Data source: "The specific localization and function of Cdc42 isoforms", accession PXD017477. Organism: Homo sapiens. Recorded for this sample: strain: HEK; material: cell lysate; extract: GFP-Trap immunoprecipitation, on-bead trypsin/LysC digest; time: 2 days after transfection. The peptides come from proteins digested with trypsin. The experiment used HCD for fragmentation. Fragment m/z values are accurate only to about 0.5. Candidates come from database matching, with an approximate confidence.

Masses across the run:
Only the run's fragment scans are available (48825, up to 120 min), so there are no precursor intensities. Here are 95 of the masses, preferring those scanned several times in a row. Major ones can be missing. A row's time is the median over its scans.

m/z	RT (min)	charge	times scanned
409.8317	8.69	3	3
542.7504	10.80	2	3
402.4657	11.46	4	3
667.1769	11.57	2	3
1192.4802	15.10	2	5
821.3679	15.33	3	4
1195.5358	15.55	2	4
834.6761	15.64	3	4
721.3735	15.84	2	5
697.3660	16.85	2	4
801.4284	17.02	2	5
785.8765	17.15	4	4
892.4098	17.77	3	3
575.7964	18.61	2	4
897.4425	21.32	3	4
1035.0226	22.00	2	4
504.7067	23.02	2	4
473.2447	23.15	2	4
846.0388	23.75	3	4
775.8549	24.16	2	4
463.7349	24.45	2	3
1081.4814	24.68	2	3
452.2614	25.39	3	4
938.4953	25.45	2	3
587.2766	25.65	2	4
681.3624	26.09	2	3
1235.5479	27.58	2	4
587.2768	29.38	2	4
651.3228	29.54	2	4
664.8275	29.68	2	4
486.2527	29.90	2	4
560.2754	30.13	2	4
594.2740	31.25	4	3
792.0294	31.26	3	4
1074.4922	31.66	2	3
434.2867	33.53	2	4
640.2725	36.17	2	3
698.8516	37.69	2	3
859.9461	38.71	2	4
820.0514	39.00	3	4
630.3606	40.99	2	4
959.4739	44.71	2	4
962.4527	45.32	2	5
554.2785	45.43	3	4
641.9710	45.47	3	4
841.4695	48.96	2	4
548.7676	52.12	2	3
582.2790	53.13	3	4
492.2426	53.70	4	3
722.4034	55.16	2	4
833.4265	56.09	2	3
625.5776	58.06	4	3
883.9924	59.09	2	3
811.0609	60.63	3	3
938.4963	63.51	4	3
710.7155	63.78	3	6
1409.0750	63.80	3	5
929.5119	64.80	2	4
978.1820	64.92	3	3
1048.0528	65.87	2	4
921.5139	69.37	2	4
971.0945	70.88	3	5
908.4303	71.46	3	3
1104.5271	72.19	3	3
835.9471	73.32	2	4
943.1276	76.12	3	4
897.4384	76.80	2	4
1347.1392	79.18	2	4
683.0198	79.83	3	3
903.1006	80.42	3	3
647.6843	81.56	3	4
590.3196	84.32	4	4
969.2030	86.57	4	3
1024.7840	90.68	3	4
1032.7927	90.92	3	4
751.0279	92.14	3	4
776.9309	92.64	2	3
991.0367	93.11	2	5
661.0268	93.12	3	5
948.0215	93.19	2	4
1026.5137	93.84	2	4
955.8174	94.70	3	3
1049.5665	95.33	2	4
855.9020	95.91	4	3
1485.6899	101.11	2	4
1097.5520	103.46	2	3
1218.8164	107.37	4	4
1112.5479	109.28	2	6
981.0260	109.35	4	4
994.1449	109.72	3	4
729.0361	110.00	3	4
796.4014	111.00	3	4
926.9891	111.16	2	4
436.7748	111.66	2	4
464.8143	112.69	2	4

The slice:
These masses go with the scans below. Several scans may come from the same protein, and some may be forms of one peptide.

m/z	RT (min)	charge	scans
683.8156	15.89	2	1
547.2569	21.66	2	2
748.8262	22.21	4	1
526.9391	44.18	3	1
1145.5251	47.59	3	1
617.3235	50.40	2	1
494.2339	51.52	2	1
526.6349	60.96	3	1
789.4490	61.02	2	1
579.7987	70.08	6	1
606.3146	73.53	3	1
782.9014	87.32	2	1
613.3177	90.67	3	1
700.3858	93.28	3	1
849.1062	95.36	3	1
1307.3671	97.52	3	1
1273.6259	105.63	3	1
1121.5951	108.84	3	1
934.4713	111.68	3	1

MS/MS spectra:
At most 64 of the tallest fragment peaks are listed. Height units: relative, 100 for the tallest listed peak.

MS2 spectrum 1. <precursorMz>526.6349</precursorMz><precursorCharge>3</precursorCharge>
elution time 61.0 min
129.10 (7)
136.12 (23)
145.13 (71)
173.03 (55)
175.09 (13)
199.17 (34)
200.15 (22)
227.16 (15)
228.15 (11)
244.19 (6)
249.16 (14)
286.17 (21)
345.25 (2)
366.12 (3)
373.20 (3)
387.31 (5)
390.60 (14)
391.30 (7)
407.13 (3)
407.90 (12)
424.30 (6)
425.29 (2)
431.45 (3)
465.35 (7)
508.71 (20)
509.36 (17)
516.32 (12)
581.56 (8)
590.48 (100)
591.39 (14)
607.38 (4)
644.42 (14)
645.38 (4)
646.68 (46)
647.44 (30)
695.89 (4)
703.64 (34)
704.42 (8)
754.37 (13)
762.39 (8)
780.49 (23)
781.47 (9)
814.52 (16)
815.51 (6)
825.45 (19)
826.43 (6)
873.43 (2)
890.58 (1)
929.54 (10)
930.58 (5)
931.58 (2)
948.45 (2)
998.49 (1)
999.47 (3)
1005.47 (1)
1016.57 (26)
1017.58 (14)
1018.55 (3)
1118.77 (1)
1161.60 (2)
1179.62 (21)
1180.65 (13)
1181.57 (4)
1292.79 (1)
Ions assigned: 175.09 (y1 +R), 387.31 (y3 +VL), 516.32 (y4 +E), 644.42 (y5 +K), 814.52 (y7 +GL), 407.90 (y7^2+), 929.54 (y8 +D), 465.35 (y8^2+), 1016.57 (y9 +S), 508.71 (y9^2+), 1179.62 (y10 +Y), 590.48 (y10^2+), 1292.79 (y11 +I), 646.68 (y11^2+), 703.64 (y12^2+ +L), 173.03 (b2 +TA), 286.17 (b3 +L), 999.47 (y9-17), 145.13 (a2), 136.12 (immonium Y), 645.38 (y5 M+1), 815.51 (y7 M+1), 930.58 (y8 M+1), 1017.58 (y9 M+1), 1180.65 (y10 M+1)
Plausible peptides:
#1 TALIYSDGLKEVLR, probability 0.99
Source protein: Kinetochore-associated protein 1 (KNTC1, P50748)

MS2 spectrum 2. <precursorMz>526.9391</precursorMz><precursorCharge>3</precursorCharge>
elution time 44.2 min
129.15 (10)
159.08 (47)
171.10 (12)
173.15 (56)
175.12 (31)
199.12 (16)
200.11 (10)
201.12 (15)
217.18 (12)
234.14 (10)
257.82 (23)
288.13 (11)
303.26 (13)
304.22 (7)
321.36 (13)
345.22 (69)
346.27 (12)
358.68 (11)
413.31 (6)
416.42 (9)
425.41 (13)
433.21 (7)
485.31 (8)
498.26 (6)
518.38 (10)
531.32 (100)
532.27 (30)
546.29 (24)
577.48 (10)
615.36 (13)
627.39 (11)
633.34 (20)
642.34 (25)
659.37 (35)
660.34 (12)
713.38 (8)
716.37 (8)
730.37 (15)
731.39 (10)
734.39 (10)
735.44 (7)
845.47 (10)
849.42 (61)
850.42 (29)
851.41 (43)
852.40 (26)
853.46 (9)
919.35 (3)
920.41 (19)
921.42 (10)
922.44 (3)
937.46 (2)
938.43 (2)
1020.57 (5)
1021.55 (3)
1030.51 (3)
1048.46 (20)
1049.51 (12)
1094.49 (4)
Ions assigned: 175.12 (y1 +R), 288.13 (y2 +I), 345.22 (y3 +G), 173.15 (y3^2+), 531.32 (y4 +W), 659.37 (y5 +Q), 730.37 (y6 +A), 845.47 (y7 +D), 304.22 (b2 +FR), 433.21 (b3 +E), 217.18 (b3^2+), 546.29 (b4 +L), 633.34 (b5 +S), 734.39 (b6 +T), 849.42 (b7 +D), 425.41 (b7^2+), 920.41 (b8 +A), 1048.46 (b9 +Q), 642.34 (y5-17), 713.38 (y6-17), 615.36 (b5-18), 358.68 (b6-18^2+), 416.42 (b7-18^2+), 1030.51 (b9-18), 716.37 (y12^2+ or b6-18), 159.08 (immonium W), 532.27 (y4 M+1), 660.34 (y5 M+1), 850.42 (b7 M+1), 921.42 (b8 M+1), 1049.51 (b9 M+1)
Plausible peptides:
#1 FRELSTDAQWGIR, probability 0.99
Source protein: Kinetochore-associated protein 1 (KNTC1, P50748)

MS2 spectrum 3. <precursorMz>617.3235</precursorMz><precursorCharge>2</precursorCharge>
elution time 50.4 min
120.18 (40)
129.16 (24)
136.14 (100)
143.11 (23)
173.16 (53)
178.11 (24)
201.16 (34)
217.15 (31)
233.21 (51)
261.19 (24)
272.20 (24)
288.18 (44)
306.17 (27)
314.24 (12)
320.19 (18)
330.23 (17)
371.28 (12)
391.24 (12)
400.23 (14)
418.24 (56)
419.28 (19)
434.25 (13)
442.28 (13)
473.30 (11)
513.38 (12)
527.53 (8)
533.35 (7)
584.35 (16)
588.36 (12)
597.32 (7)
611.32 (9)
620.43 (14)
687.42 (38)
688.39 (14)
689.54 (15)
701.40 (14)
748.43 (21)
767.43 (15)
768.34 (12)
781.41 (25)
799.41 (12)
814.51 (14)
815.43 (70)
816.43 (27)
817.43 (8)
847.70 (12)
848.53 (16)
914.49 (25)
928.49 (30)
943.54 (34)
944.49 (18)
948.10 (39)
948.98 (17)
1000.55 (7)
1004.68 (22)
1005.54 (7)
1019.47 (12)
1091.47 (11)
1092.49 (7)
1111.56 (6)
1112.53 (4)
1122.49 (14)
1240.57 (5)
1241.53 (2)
Ions assigned: 272.20 (y2 +PR), 371.28 (y3 +V), 442.28 (y4 +A), 513.38 (y5 +A), 584.35 (y6 +A), 687.42 (y7 +C), 815.43 (y8 +Q), 928.49 (y9 +I), 306.17 (b3 +FSA), 419.28 (b4 +I), 217.15 (b2-18), 288.18 (b3-18), 391.24 (a4), 688.39 (y7 M+1), 816.43 (y8 M+1)
Plausible peptides:
#1 FSAIQCAAAVPR, probability 0.90
Source protein: DNA polymerase delta subunit 3 (POLD3, Q15054)

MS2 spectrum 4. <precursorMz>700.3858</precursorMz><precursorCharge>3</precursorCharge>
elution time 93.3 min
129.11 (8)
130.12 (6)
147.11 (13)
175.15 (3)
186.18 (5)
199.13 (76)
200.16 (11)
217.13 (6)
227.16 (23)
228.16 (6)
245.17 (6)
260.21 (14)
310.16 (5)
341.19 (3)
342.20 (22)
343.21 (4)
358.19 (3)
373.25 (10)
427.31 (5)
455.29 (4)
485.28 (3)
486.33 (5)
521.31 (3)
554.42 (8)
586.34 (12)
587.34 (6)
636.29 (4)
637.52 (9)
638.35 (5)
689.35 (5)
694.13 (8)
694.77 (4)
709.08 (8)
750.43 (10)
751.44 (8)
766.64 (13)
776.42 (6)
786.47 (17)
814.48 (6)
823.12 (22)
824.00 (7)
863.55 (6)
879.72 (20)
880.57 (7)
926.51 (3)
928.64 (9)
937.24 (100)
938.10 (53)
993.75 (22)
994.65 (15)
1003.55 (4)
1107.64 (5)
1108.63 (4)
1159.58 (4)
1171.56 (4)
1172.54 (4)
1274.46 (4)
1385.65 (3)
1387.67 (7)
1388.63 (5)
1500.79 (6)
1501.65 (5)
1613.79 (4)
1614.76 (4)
Ions assigned: 147.11 (y1 +K), 260.21 (y2 +L), 373.25 (y3 +L), 486.33 (y4 +L), 1003.55 (y9), 709.08 (y12^2+ +REQ), 766.64 (y13^2+ +D), 823.12 (y14^2+ +I), 879.72 (y15^2+ +L), 937.24 (y16^2+ +D), 993.75 (y17^2+ +I), 227.16 (b2 +II), 342.20 (b3 +D), 455.29 (b4 +L), 1500.79 (b13), 1613.79 (b14 +L), 129.11 (y1-18), 199.13 (a2), 427.31 (a4), 1501.65 (b13 M+1), 1614.76 (b14 M+1)
Plausible peptides:
#1 IIDLIDREQGEDCLLLLK, probability 0.90
Source protein: Kinetochore-associated protein 1 (KNTC1, P50748)

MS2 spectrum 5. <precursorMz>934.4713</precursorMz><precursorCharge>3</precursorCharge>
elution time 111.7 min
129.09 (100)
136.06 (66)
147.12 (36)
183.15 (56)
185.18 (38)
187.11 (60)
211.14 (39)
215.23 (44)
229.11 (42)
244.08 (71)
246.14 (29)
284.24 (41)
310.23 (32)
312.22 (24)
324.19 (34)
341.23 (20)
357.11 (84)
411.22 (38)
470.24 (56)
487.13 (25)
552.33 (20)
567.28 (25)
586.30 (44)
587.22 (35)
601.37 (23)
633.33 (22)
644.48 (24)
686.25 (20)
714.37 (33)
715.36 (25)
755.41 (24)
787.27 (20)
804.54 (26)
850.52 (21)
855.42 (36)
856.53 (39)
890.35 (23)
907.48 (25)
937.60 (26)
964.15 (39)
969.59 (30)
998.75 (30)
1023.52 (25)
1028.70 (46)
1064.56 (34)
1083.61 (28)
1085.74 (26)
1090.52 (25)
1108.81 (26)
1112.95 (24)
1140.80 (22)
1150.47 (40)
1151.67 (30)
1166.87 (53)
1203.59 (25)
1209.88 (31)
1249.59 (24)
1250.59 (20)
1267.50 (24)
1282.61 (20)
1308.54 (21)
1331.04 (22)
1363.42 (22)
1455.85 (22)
Ions assigned: 147.12 (y1 +K), 310.23 (y2 +Y), 411.22 (y3 +T), 312.22 (y5^2+ +IV), 1455.85 (y12), 850.52 (y14^2+ +DE), 567.28 (y14^3+), 964.15 (y16^2+ +NI), 1028.70 (y17^2+ +E), 686.25 (y17^3+), 1166.87 (y19^2+ +YL), 229.11 (b2 +[Acetyl]-AD), 357.11 (b3 +Q), 470.24 (b4 +L), 633.33 (b5 +Y), 129.09 (y1-18), 136.06 (immonium Y)
Plausible peptides:
#1 [Acetyl]-ADQLYLENIDEFVTDQNKIVTYK, probability 0.85
Source protein: DNA polymerase delta subunit 3 (POLD3, Q15054)

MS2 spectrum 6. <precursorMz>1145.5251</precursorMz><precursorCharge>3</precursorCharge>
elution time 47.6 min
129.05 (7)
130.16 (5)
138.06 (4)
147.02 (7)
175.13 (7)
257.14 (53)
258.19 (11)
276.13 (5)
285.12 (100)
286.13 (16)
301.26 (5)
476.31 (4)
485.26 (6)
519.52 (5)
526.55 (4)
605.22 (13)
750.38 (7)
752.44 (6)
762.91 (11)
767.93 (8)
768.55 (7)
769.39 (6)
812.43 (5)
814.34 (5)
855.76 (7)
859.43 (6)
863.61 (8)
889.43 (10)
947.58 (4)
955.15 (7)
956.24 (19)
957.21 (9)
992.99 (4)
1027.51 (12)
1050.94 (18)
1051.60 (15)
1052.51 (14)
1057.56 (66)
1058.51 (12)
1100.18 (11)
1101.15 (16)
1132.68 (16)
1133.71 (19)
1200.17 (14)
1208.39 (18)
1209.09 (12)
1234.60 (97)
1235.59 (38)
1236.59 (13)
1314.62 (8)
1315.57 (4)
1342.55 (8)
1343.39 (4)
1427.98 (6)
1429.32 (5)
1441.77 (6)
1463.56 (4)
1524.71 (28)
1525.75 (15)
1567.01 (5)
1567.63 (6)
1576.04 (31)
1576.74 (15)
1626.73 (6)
Ions assigned: 147.02 (y1 +K), 276.13 (y2 +E), 476.31 (y4 +SL), 750.38 (y7 +GNC), 1027.51 (y9 +YN), 1314.62 (y12 +ATD), 1524.71 (y14 +PL), 855.76 (y16^2+ +GK), 1342.55 (y25^2+), 1576.04 (y30^2+), 1050.94 (y30^3+), 1100.18 (y31^3+ +F), 285.12 (b2 +HF), 752.44 (b7), 889.43 (b8 +H), 863.61 (b16^2+), 956.24 (b18^2+ +GK), 129.05 (y1-18), 257.14 (a2), 762.91 (y22^3+ or y14^2+), 1315.57 (y12 M+1), 1525.75 (y14 M+1)
Plausible peptides:
#1 HFPEAGIHYPDSTTGDGKPLATDYNGNCSLEK, probability 0.90
Source protein: NADH dehydrogenase [ubiquinone] 1 alpha subcomplex subunit 10, mitochondrial (NDUFA10, O95299)

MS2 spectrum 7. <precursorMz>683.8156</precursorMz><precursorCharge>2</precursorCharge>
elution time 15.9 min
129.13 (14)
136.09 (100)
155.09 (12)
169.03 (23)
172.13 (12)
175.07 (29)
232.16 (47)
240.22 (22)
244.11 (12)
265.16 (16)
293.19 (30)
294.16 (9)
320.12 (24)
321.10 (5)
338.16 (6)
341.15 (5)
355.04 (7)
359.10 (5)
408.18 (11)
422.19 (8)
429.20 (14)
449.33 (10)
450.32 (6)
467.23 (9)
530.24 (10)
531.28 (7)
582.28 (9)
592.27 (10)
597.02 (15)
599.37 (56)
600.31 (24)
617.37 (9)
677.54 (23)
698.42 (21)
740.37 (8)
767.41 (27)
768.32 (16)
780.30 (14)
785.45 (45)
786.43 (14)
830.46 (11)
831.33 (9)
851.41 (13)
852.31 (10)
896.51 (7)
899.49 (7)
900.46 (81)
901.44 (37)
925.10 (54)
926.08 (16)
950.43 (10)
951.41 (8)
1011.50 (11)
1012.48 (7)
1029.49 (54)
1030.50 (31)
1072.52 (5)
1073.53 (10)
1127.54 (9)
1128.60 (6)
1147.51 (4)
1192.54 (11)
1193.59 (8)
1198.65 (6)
Ions assigned: 175.07 (y1 +R), 338.16 (y2 +Y), 341.15 (y5^2+ +KSQ), 896.51 (y7 +QS), 530.24 (y8^2+ +Y), 599.37 (b5), 1029.49 (b9), 1192.54 (b10 +Y), 597.02 (b10^2+), 320.12 (y2-18), 582.28 (b5-17), 1011.50 (b9-18), 136.09 (immonium Y), 600.31 (b5 M+1), 1030.50 (b9 M+1), 1193.59 (b10 M+1)
Plausible peptides:
#1 CFGYQSKSQYR, probability 0.90
Source protein: Probable cation-transporting ATPase 13A4 (ATP13A4, Q4VNC1)

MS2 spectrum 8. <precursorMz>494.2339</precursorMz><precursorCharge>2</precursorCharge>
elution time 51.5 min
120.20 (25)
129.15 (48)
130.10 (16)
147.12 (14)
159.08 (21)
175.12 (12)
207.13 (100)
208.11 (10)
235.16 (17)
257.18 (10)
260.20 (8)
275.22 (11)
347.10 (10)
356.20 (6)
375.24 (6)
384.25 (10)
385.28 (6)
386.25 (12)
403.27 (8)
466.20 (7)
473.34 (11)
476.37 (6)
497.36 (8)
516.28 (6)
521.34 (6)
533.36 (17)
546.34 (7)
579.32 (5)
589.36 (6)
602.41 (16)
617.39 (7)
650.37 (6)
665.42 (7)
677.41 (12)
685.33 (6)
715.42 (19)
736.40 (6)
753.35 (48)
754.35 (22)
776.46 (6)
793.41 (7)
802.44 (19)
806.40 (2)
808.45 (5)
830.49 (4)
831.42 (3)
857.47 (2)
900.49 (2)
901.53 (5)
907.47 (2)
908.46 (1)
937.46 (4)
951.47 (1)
Ions assigned: 147.12 (y1 +K), 260.20 (y2 +L), 521.34 (y4 +NF), 650.37 (y5 +E), 753.35 (y6 +C), 900.49 (y7 +F), 235.16 (b2 +SF), 129.15 (y1-18), 736.40 (y6-17), 207.13 (a2), 120.20 (immonium F), 754.35 (y6 M+1)
Plausible peptides:
#1 SFCENFLK, probability 0.90
Source protein: Ubiquitin carboxyl-terminal hydrolase 24 (USP24, Q9UPU5)

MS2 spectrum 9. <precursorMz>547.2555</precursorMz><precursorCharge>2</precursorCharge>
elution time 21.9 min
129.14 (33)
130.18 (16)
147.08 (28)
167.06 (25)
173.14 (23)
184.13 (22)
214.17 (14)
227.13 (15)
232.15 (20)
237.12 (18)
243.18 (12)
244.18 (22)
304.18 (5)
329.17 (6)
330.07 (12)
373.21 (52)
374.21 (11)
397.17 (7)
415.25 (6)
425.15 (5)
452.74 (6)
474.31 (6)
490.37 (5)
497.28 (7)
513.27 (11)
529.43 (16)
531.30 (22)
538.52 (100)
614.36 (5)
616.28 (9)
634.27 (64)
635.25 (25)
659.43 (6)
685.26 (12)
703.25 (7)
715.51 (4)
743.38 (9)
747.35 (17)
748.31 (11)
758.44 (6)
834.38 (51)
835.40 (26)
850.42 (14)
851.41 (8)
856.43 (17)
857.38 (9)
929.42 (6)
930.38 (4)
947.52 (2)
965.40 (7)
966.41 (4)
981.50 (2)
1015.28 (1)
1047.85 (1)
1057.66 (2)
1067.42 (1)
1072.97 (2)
Ions assigned: 147.08 (y1 +K), 373.21 (y3 +PE), 474.31 (y4 +T), 531.30 (y5 +G), 634.27 (y6 +C), 747.35 (y7 +L), 834.38 (y8 +S), 965.40 (y9 +M), 129.14 (y1-18), 513.27 (y5-18), 616.28 (y6-18), 243.18 (b2-17), 329.17 (b3-18), 330.07 (b3-17), 703.25 (b7-18), 929.42 (b9-18), 232.15 (a2), 538.52 (parent-18^2+), 635.25 (y6 M+1), 835.40 (y8 M+1), 966.41 (y9 M+1)
Plausible peptides:
#1 QMSLCGTPEK, probability 0.90
Source protein: Ubiquitin carboxyl-terminal hydrolase 24 (USP24, Q9UPU5)

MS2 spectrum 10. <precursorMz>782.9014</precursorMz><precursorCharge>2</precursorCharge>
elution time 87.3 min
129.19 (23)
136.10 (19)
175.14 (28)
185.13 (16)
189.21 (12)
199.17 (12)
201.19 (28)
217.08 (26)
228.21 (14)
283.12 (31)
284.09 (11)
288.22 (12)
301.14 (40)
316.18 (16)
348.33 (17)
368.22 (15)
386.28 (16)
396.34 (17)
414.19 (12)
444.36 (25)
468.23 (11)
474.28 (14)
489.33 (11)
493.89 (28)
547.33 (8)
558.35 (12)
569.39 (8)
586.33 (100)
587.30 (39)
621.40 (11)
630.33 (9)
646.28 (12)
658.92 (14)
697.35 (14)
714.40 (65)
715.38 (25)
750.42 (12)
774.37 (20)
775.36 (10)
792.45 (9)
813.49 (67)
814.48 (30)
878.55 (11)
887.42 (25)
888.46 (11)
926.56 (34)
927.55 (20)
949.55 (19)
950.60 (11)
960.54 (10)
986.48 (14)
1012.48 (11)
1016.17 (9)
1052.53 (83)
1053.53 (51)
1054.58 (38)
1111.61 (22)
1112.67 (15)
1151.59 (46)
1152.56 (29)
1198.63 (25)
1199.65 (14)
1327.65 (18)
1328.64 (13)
Ions assigned: 175.14 (y1 +R), 288.22 (y2 +L), 474.28 (y3 +W), 750.42 (y5 +YL), 878.55 (y6 +Q), 949.55 (y7 +A), 1052.53 (y8 +C), 1151.59 (y9 +V), 301.14 (b3 +EGN), 414.19 (b4 +L), 569.39 (y4-18), 283.12 (b3-18), 386.28 (a4), 136.10 (immonium Y), 950.60 (y7 M+1), 1053.53 (y8 M+1), 1152.56 (y9 M+1)
Plausible peptides:
#1 EGNLVCAQYLWLR, probability 0.90
Source protein: Kinetochore-associated protein 1 (KNTC1, P50748)

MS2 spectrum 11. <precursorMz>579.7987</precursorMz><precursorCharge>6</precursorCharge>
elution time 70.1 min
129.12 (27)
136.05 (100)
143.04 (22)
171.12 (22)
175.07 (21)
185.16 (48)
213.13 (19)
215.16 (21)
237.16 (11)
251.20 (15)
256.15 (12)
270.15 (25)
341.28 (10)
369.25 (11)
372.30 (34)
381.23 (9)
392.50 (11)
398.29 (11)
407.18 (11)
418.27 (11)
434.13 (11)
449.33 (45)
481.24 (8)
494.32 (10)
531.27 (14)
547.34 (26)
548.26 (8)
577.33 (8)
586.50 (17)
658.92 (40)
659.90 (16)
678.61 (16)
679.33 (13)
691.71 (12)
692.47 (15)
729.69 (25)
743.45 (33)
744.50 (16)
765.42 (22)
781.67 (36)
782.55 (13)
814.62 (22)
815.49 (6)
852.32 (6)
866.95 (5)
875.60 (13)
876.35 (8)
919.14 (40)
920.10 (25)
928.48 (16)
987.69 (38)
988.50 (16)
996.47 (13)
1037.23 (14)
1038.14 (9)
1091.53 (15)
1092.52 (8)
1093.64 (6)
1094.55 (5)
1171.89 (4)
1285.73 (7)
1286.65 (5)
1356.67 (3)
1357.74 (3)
Ions assigned: 175.07 (y1 +R), 418.27 (y3 +KD), 531.27 (y4 +I), 765.42 (y6 +SF), 928.48 (y7 +Y), 1091.53 (y8 +Y), 1285.73 (y10 +GH), 1356.67 (y11 +A), 875.60 (y15^2+), 919.14 (y16^2+ +S), 987.69 (y17^2+ +H), 658.92 (y17^3+), 1037.23 (y18^2+ +V), 691.71 (y18^3+), 729.69 (y19^3+ +I), 1171.89 (y21^2+ +GV), 781.67 (y21^3+), 814.62 (y22^3+ +V), 852.32 (y23^3+ +L), 171.12 (b2 +VA), 256.15 (a3), 136.05 (immonium Y), 1092.52 (y8 M+1), 1286.65 (y10 M+1), 1357.74 (y11 M+1)
Plausible peptides:
#1 VALTENYELVGVIVHSGQAHAGHYYSFIKDR, probability 0.99
Source protein: Ubiquitin carboxyl-terminal hydrolase 24 (USP24, Q9UPU5)

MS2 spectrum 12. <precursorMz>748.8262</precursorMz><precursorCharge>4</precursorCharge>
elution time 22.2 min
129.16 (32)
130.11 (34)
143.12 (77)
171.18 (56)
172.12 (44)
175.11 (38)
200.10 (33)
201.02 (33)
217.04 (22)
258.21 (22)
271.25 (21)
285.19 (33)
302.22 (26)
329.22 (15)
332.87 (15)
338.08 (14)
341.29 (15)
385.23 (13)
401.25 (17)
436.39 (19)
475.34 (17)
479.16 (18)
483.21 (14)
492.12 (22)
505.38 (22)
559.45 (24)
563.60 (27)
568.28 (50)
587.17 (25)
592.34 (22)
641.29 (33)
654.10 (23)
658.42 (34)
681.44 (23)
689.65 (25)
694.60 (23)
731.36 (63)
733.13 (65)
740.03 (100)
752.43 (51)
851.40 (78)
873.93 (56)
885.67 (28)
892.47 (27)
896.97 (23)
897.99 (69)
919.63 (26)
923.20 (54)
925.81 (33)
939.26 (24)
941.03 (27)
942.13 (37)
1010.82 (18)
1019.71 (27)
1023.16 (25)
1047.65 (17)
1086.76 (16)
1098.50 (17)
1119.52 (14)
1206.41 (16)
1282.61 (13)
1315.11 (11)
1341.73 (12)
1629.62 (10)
Ions assigned: none made
Plausible peptides: unidentified

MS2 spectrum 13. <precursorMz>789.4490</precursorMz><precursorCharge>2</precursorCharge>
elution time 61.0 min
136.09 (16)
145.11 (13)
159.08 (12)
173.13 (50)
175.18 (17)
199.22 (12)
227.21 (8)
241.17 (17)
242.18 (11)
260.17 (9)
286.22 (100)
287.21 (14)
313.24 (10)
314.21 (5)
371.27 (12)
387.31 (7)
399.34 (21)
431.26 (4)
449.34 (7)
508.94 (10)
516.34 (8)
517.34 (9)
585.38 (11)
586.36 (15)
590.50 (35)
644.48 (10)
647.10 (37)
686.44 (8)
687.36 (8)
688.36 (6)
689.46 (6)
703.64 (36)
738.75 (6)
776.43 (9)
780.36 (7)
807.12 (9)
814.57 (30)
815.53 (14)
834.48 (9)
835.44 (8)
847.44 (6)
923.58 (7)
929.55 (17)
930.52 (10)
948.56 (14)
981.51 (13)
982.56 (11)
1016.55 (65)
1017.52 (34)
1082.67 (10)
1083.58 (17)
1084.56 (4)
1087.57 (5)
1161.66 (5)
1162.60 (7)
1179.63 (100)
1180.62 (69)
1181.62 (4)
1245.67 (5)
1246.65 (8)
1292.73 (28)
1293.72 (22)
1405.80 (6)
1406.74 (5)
The same neutral mass as scan 1, in a different charge state and at about the same time. Shared peaks include that scan's y8, y9, y9^2+, y10, y10^2+, y11, y11^2+ and y12^2+.
Ions assigned: 175.18 (y1 +R), 387.31 (y3 +VL), 516.34 (y4 +E), 644.48 (y5 +K), 814.57 (y7 +GL), 929.55 (y8 +D), 1016.55 (y9 +S), 508.94 (y9^2+), 1179.63 (y10 +Y), 590.50 (y10^2+), 1292.73 (y11 +I), 647.10 (y11^2+), 1405.80 (y12 +L), 703.64 (y12^2+), 173.13 (b2 +TA), 286.22 (b3 +L), 399.34 (b4 +I), 1161.66 (y10-18), 1162.60 (y10-17), 145.11 (a2), 371.27 (a4), 780.36 (parent-18^2+), 136.09 (immonium Y), 815.53 (y7 M+1), 930.52 (y8 M+1), 1017.52 (y9 M+1), 1180.62 (y10 M+1), 1293.72 (y11 M+1), 1406.74 (y12 M+1)
Plausible peptides:
#1 TALIYSDGLKEVLR, probability 0.99
Source protein: Kinetochore-associated protein 1 (KNTC1, P50748)

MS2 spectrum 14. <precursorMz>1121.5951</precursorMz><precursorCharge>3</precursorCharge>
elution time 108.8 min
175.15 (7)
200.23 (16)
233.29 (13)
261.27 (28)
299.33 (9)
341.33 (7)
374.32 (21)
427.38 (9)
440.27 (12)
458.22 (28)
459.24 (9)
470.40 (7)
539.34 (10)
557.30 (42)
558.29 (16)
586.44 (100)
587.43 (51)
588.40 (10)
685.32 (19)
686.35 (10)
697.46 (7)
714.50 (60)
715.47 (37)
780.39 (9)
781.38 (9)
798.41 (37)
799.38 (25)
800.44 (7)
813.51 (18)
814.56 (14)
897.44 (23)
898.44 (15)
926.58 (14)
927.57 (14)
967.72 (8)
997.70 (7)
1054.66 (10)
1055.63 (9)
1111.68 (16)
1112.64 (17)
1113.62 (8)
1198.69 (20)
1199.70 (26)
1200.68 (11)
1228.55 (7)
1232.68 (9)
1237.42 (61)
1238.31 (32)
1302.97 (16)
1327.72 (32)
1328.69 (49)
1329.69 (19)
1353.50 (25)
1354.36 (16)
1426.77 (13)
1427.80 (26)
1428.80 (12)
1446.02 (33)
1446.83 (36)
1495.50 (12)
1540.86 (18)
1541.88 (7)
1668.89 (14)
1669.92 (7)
Ions assigned: 175.15 (y1 +R), 1232.68 (y11), 967.72 (y17^2+), 1237.42 (y22^2+), 1302.97 (y23^2+ +M), 1353.50 (y24^2+ +T), 1446.02 (y26^2+ +GQ), 1495.50 (y27^2+ +V), 261.27 (b2 +FL), 374.32 (b3 +L), 557.30 (y4-18), 1540.86 (b14-18), 233.29 (a2), 558.29 (y4-18 M+1)
Plausible peptides:
#1 FLLVGQTMPTLLDEDLTKDGIEALSSRPFR, probability 0.90
Source protein: Ubiquitin carboxyl-terminal hydrolase 24 (USP24, Q9UPU5)

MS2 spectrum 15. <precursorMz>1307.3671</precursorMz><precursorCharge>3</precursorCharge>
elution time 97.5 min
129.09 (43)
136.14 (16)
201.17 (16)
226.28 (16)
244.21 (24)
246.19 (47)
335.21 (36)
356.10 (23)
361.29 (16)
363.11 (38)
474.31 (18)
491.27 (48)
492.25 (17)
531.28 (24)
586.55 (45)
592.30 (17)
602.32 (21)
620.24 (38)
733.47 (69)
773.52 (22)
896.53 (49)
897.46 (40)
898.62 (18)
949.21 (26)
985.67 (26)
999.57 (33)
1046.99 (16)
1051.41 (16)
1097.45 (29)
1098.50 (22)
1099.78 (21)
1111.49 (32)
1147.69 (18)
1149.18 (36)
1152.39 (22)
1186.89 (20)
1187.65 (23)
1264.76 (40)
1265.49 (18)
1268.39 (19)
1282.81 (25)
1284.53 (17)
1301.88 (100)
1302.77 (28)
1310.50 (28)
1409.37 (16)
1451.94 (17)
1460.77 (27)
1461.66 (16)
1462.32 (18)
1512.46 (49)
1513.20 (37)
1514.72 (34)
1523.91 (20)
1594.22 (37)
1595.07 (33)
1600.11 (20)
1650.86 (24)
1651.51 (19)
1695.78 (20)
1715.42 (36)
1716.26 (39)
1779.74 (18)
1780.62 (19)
Ions assigned: 246.19 (y2 +KV), 361.29 (y3 +D), 474.31 (y4 +L), 531.28 (y5 +G), 773.52 (y7 +EL), 999.57 (y9 +PE), 1187.65 (y11 +ST), 1147.69 (y21^2+), 1512.46 (y27^2+), 1594.22 (y28^2+ +Y), 1650.86 (y29^2+ +I), 1264.76 (y33^3+), 129.09 (b2 +AG), 226.28 (b3 +P), 363.11 (b4 +H), 491.27 (b5 +K), 620.24 (b6 +E), 733.47 (b7 +I), 896.53 (b8 +Y), 1046.99 (b18^2+), 1310.50 (b23^2+), 1460.77 (b26^2+ +IST), 1268.39 (b34^3+), 602.32 (b6-18), 1451.94 (b26-18^2+), 335.21 (a4), 592.30 (a6), 136.14 (immonium Y), 492.25 (b5 M+1)
Plausible peptides:
#1 AGPHKEIYPYVIQELRPTLNELGISTPEELGLDKV selected as M+1, probability 0.80
#2 AGPHKEIYPYVIQELRPTLN[Deamidated]ELGISTPEELGLDKV, probability 0.05
Deamidation and a 13C precursor both add about 1 Da.
Source protein: Cytochrome c oxidase subunit 5A, mitochondrial (COX5A, P20674)

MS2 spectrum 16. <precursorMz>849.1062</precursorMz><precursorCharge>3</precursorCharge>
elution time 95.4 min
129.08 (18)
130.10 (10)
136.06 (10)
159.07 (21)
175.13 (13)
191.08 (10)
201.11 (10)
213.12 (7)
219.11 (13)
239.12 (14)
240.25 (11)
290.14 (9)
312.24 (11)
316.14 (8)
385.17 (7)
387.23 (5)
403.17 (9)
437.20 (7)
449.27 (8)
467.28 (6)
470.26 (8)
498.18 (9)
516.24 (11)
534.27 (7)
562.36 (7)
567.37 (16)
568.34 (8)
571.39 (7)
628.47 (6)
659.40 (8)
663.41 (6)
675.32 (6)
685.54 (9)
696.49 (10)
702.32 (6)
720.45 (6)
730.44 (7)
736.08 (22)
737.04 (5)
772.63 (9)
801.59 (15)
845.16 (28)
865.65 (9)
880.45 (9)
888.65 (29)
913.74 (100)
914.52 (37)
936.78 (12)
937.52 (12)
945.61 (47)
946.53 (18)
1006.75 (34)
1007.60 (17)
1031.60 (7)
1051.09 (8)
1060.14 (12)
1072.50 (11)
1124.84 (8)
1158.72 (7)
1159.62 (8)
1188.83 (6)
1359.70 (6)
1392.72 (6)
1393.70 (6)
Ions assigned: 175.13 (y1 +R), 312.24 (y2 +H), 449.27 (y3 +H), 562.36 (y4 +L), 675.32 (y5 +L), 1031.60 (y8 +VEQ), 1159.62 (y9 +Q), 1359.70 (y11 +SL), 913.74 (y16^2+), 1006.75 (y17^2+ +W), 534.27 (b5), 720.45 (b6 +W), 213.12 (b2-18), 316.14 (b3-18), 403.17 (b4-18), 702.32 (b6-18), 628.47 (b12-18^2+), 516.24 (b5-18 or y8^2+), 772.63 (y13^2+ or y20^3+), 159.07 (immonium W)
Plausible peptides:
#1 ETCSLWPGQALSLQVEQLLHHR, probability 0.90
Source protein: Spermidine synthase (SRM, P19623)

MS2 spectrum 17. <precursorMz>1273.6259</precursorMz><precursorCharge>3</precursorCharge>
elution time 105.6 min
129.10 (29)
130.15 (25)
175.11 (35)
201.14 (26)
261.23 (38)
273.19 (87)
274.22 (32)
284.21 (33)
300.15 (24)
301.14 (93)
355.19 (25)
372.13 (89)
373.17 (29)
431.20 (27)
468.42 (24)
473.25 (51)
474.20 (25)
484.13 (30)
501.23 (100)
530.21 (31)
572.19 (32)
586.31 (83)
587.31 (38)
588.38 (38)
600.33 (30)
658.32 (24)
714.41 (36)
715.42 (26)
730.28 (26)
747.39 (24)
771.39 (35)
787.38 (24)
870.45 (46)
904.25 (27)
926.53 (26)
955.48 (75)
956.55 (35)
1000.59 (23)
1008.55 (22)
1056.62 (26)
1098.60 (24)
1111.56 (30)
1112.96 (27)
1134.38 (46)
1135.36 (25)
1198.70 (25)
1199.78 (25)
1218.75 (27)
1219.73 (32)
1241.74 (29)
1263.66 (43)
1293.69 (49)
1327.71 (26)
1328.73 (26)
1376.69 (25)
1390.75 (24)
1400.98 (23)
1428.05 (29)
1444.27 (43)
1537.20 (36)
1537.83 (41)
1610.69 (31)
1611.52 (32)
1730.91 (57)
Ions assigned: 261.23 (y2 +NK), 473.25 (y4 +LV), 588.38 (y5 +D), 1263.66 (y11), 1134.38 (y20^2+), 1537.20 (y28^2+), 1610.69 (y29^2+ +F), 301.14 (b2 +NW), 372.13 (b3 +A), 501.23 (b4 +E), 600.33 (b5 +V), 747.39 (b6 +F), 129.10 (y1-18), 355.19 (b3-17), 730.28 (b6-17), 787.38 (b7-17), 273.19 (a2), 373.17 (b3 M+1)
Plausible peptides:
#1 NWAEVFGEGNMFAVSPVSTFQKEPHGWVVDLVNK, probability 0.90
Source protein: Ubiquitin carboxyl-terminal hydrolase 24 (USP24, Q9UPU5)

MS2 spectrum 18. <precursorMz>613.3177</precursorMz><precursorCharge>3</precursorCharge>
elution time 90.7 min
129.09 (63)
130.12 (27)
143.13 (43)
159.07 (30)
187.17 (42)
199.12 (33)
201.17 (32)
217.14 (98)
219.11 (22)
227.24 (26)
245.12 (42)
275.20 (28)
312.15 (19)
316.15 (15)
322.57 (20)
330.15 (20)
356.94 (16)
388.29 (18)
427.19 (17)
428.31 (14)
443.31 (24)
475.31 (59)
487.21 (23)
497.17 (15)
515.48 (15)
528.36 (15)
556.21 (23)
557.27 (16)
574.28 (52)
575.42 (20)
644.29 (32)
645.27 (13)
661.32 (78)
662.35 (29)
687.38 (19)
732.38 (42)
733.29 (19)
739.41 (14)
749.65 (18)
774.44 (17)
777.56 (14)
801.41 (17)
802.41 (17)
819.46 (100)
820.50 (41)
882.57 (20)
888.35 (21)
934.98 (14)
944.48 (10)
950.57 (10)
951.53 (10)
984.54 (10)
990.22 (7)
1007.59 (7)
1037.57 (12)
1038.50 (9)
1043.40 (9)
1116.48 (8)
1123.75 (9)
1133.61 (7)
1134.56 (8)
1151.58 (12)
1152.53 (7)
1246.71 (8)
Ions assigned: 275.20 (y2 +QK), 388.29 (y3 +L), 475.31 (y4 +S), 661.32 (y6 +SV), 732.38 (y7 +A), 819.46 (y8 +S), 950.57 (y9 +M), 1037.57 (y10 +S), 1151.58 (y11 +N), 245.12 (b2 +ML), 687.38 (b6), 801.41 (b7 +N), 888.35 (b8 +S), 129.09 (y1-18), 1133.61 (y11-18), 1134.56 (y11-17), 217.14 (a2), 574.28 (b5 or y5), 662.35 (y6 M+1), 733.29 (y7 M+1), 820.50 (y8 M+1), 1038.50 (y10 M+1), 1152.53 (y11 M+1)
Plausible peptides:
#1 MLESLLNSMSASVSLQK, probability 0.99
Source protein: Kinetochore-associated protein 1 (KNTC1, P50748)

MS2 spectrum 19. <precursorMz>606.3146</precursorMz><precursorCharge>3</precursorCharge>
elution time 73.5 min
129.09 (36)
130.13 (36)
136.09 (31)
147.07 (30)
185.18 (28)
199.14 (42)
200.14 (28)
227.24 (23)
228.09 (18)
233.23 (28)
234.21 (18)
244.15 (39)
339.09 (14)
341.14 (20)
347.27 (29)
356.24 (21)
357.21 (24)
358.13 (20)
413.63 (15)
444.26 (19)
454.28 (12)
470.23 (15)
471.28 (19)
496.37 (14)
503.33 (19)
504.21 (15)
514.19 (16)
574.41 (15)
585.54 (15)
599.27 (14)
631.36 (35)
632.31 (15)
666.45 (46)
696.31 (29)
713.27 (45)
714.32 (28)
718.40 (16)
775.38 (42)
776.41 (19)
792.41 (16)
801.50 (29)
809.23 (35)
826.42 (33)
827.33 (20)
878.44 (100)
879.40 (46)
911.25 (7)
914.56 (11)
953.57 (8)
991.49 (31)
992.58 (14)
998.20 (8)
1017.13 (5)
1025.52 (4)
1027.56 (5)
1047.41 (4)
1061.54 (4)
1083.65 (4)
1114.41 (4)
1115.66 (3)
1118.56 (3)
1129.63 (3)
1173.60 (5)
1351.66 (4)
Ions assigned: 147.07 (y1 +K), 347.27 (y3 +IS), 503.33 (y5 +GV), 574.41 (y6 +A), 631.36 (y7 +G), 718.40 (y8 +S), 775.38 (y9 +G), 878.44 (y10 +C), 991.49 (y11 +L), 496.37 (y11^2+), 244.15 (b2 +NE), 471.28 (b4 +NL), 599.27 (b5 +Q), 713.27 (b6 +N), 357.21 (b6^2+), 826.42 (b7 +L), 470.23 (b8^2+ +L), 792.41 (b16^2+), 129.09 (y1-18), 341.14 (b3-17), 696.31 (b6-17), 1025.52 (b9-17), 632.31 (y7 M+1), 776.41 (y9 M+1), 827.33 (b7 M+1), 879.40 (y10 M+1), 992.58 (y11 M+1)
Plausible peptides:
#1 NENLQNLLCGSGAGVISK, probability 0.90
Source protein: Mitochondrial thiamine pyrophosphate carrier (SLC25A19, Q9HC21)

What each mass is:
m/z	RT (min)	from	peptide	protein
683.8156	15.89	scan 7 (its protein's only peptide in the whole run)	CFGYQSKSQYR	ATP13A4 (rests on one peptide)
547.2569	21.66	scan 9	QMSLCGTPEK	USP24
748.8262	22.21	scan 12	unknown	-
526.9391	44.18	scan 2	FRELSTDAQWGIR	KNTC1
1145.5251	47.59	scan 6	HFPEAGIHYPDSTTGDGKPLATDYNGNCSLEK	NDUFA10
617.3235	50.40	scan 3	FSAIQCAAAVPR	POLD3
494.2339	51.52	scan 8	SFCENFLK	USP24
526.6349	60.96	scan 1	TALIYSDGLKEVLR	KNTC1
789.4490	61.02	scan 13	TALIYSDGLKEVLR	KNTC1
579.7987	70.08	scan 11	VALTENYELVGVIVHSGQAHAGHYYSFIKDR	USP24
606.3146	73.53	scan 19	NENLQNLLCGSGAGVISK	SLC25A19
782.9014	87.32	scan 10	EGNLVCAQYLWLR	KNTC1
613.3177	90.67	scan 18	MLESLLNSMSASVSLQK	KNTC1
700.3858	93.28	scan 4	IIDLIDREQGEDCLLLLK	KNTC1
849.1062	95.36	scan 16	ETCSLWPGQALSLQVEQLLHHR	SRM
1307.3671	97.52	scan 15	AGPHKEIYPYVIQELRPTLNELGISTPEELGLDKV selected as M+1 (uncertain)	COX5A
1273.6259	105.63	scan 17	NWAEVFGEGNMFAVSPVSTFQKEPHGWVVDLVNK	USP24
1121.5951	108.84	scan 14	FLLVGQTMPTLLDEDLTKDGIEALSSRPFR	USP24
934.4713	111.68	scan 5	[Acetyl]-ADQLYLENIDEFVTDQNKIVTYK	POLD3

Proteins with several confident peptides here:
- Scans 1, 2, 4, 10, 13 and 18: 5 peptides of Kinetochore-associated protein 1 (KNTC1, P50748). These scans cover residues 504-517, 558-570, 583-599, 899-916 and 1398-1410 of its 2209 residues.
- Scans 3 and 5: 2 peptides of DNA polymerase delta subunit 3 (POLD3, Q15054). These scans cover residues 2-24 and 132-143 of its 466 residues.
- Scans 8, 9, 11, 14 and 17: 5 peptides of Ubiquitin carboxyl-terminal hydrolase 24 (USP24, Q9UPU5). These scans cover residues 254-287, 1200-1207, 1245-1274, 1283-1292 and 1948-1978 of its 2620 residues.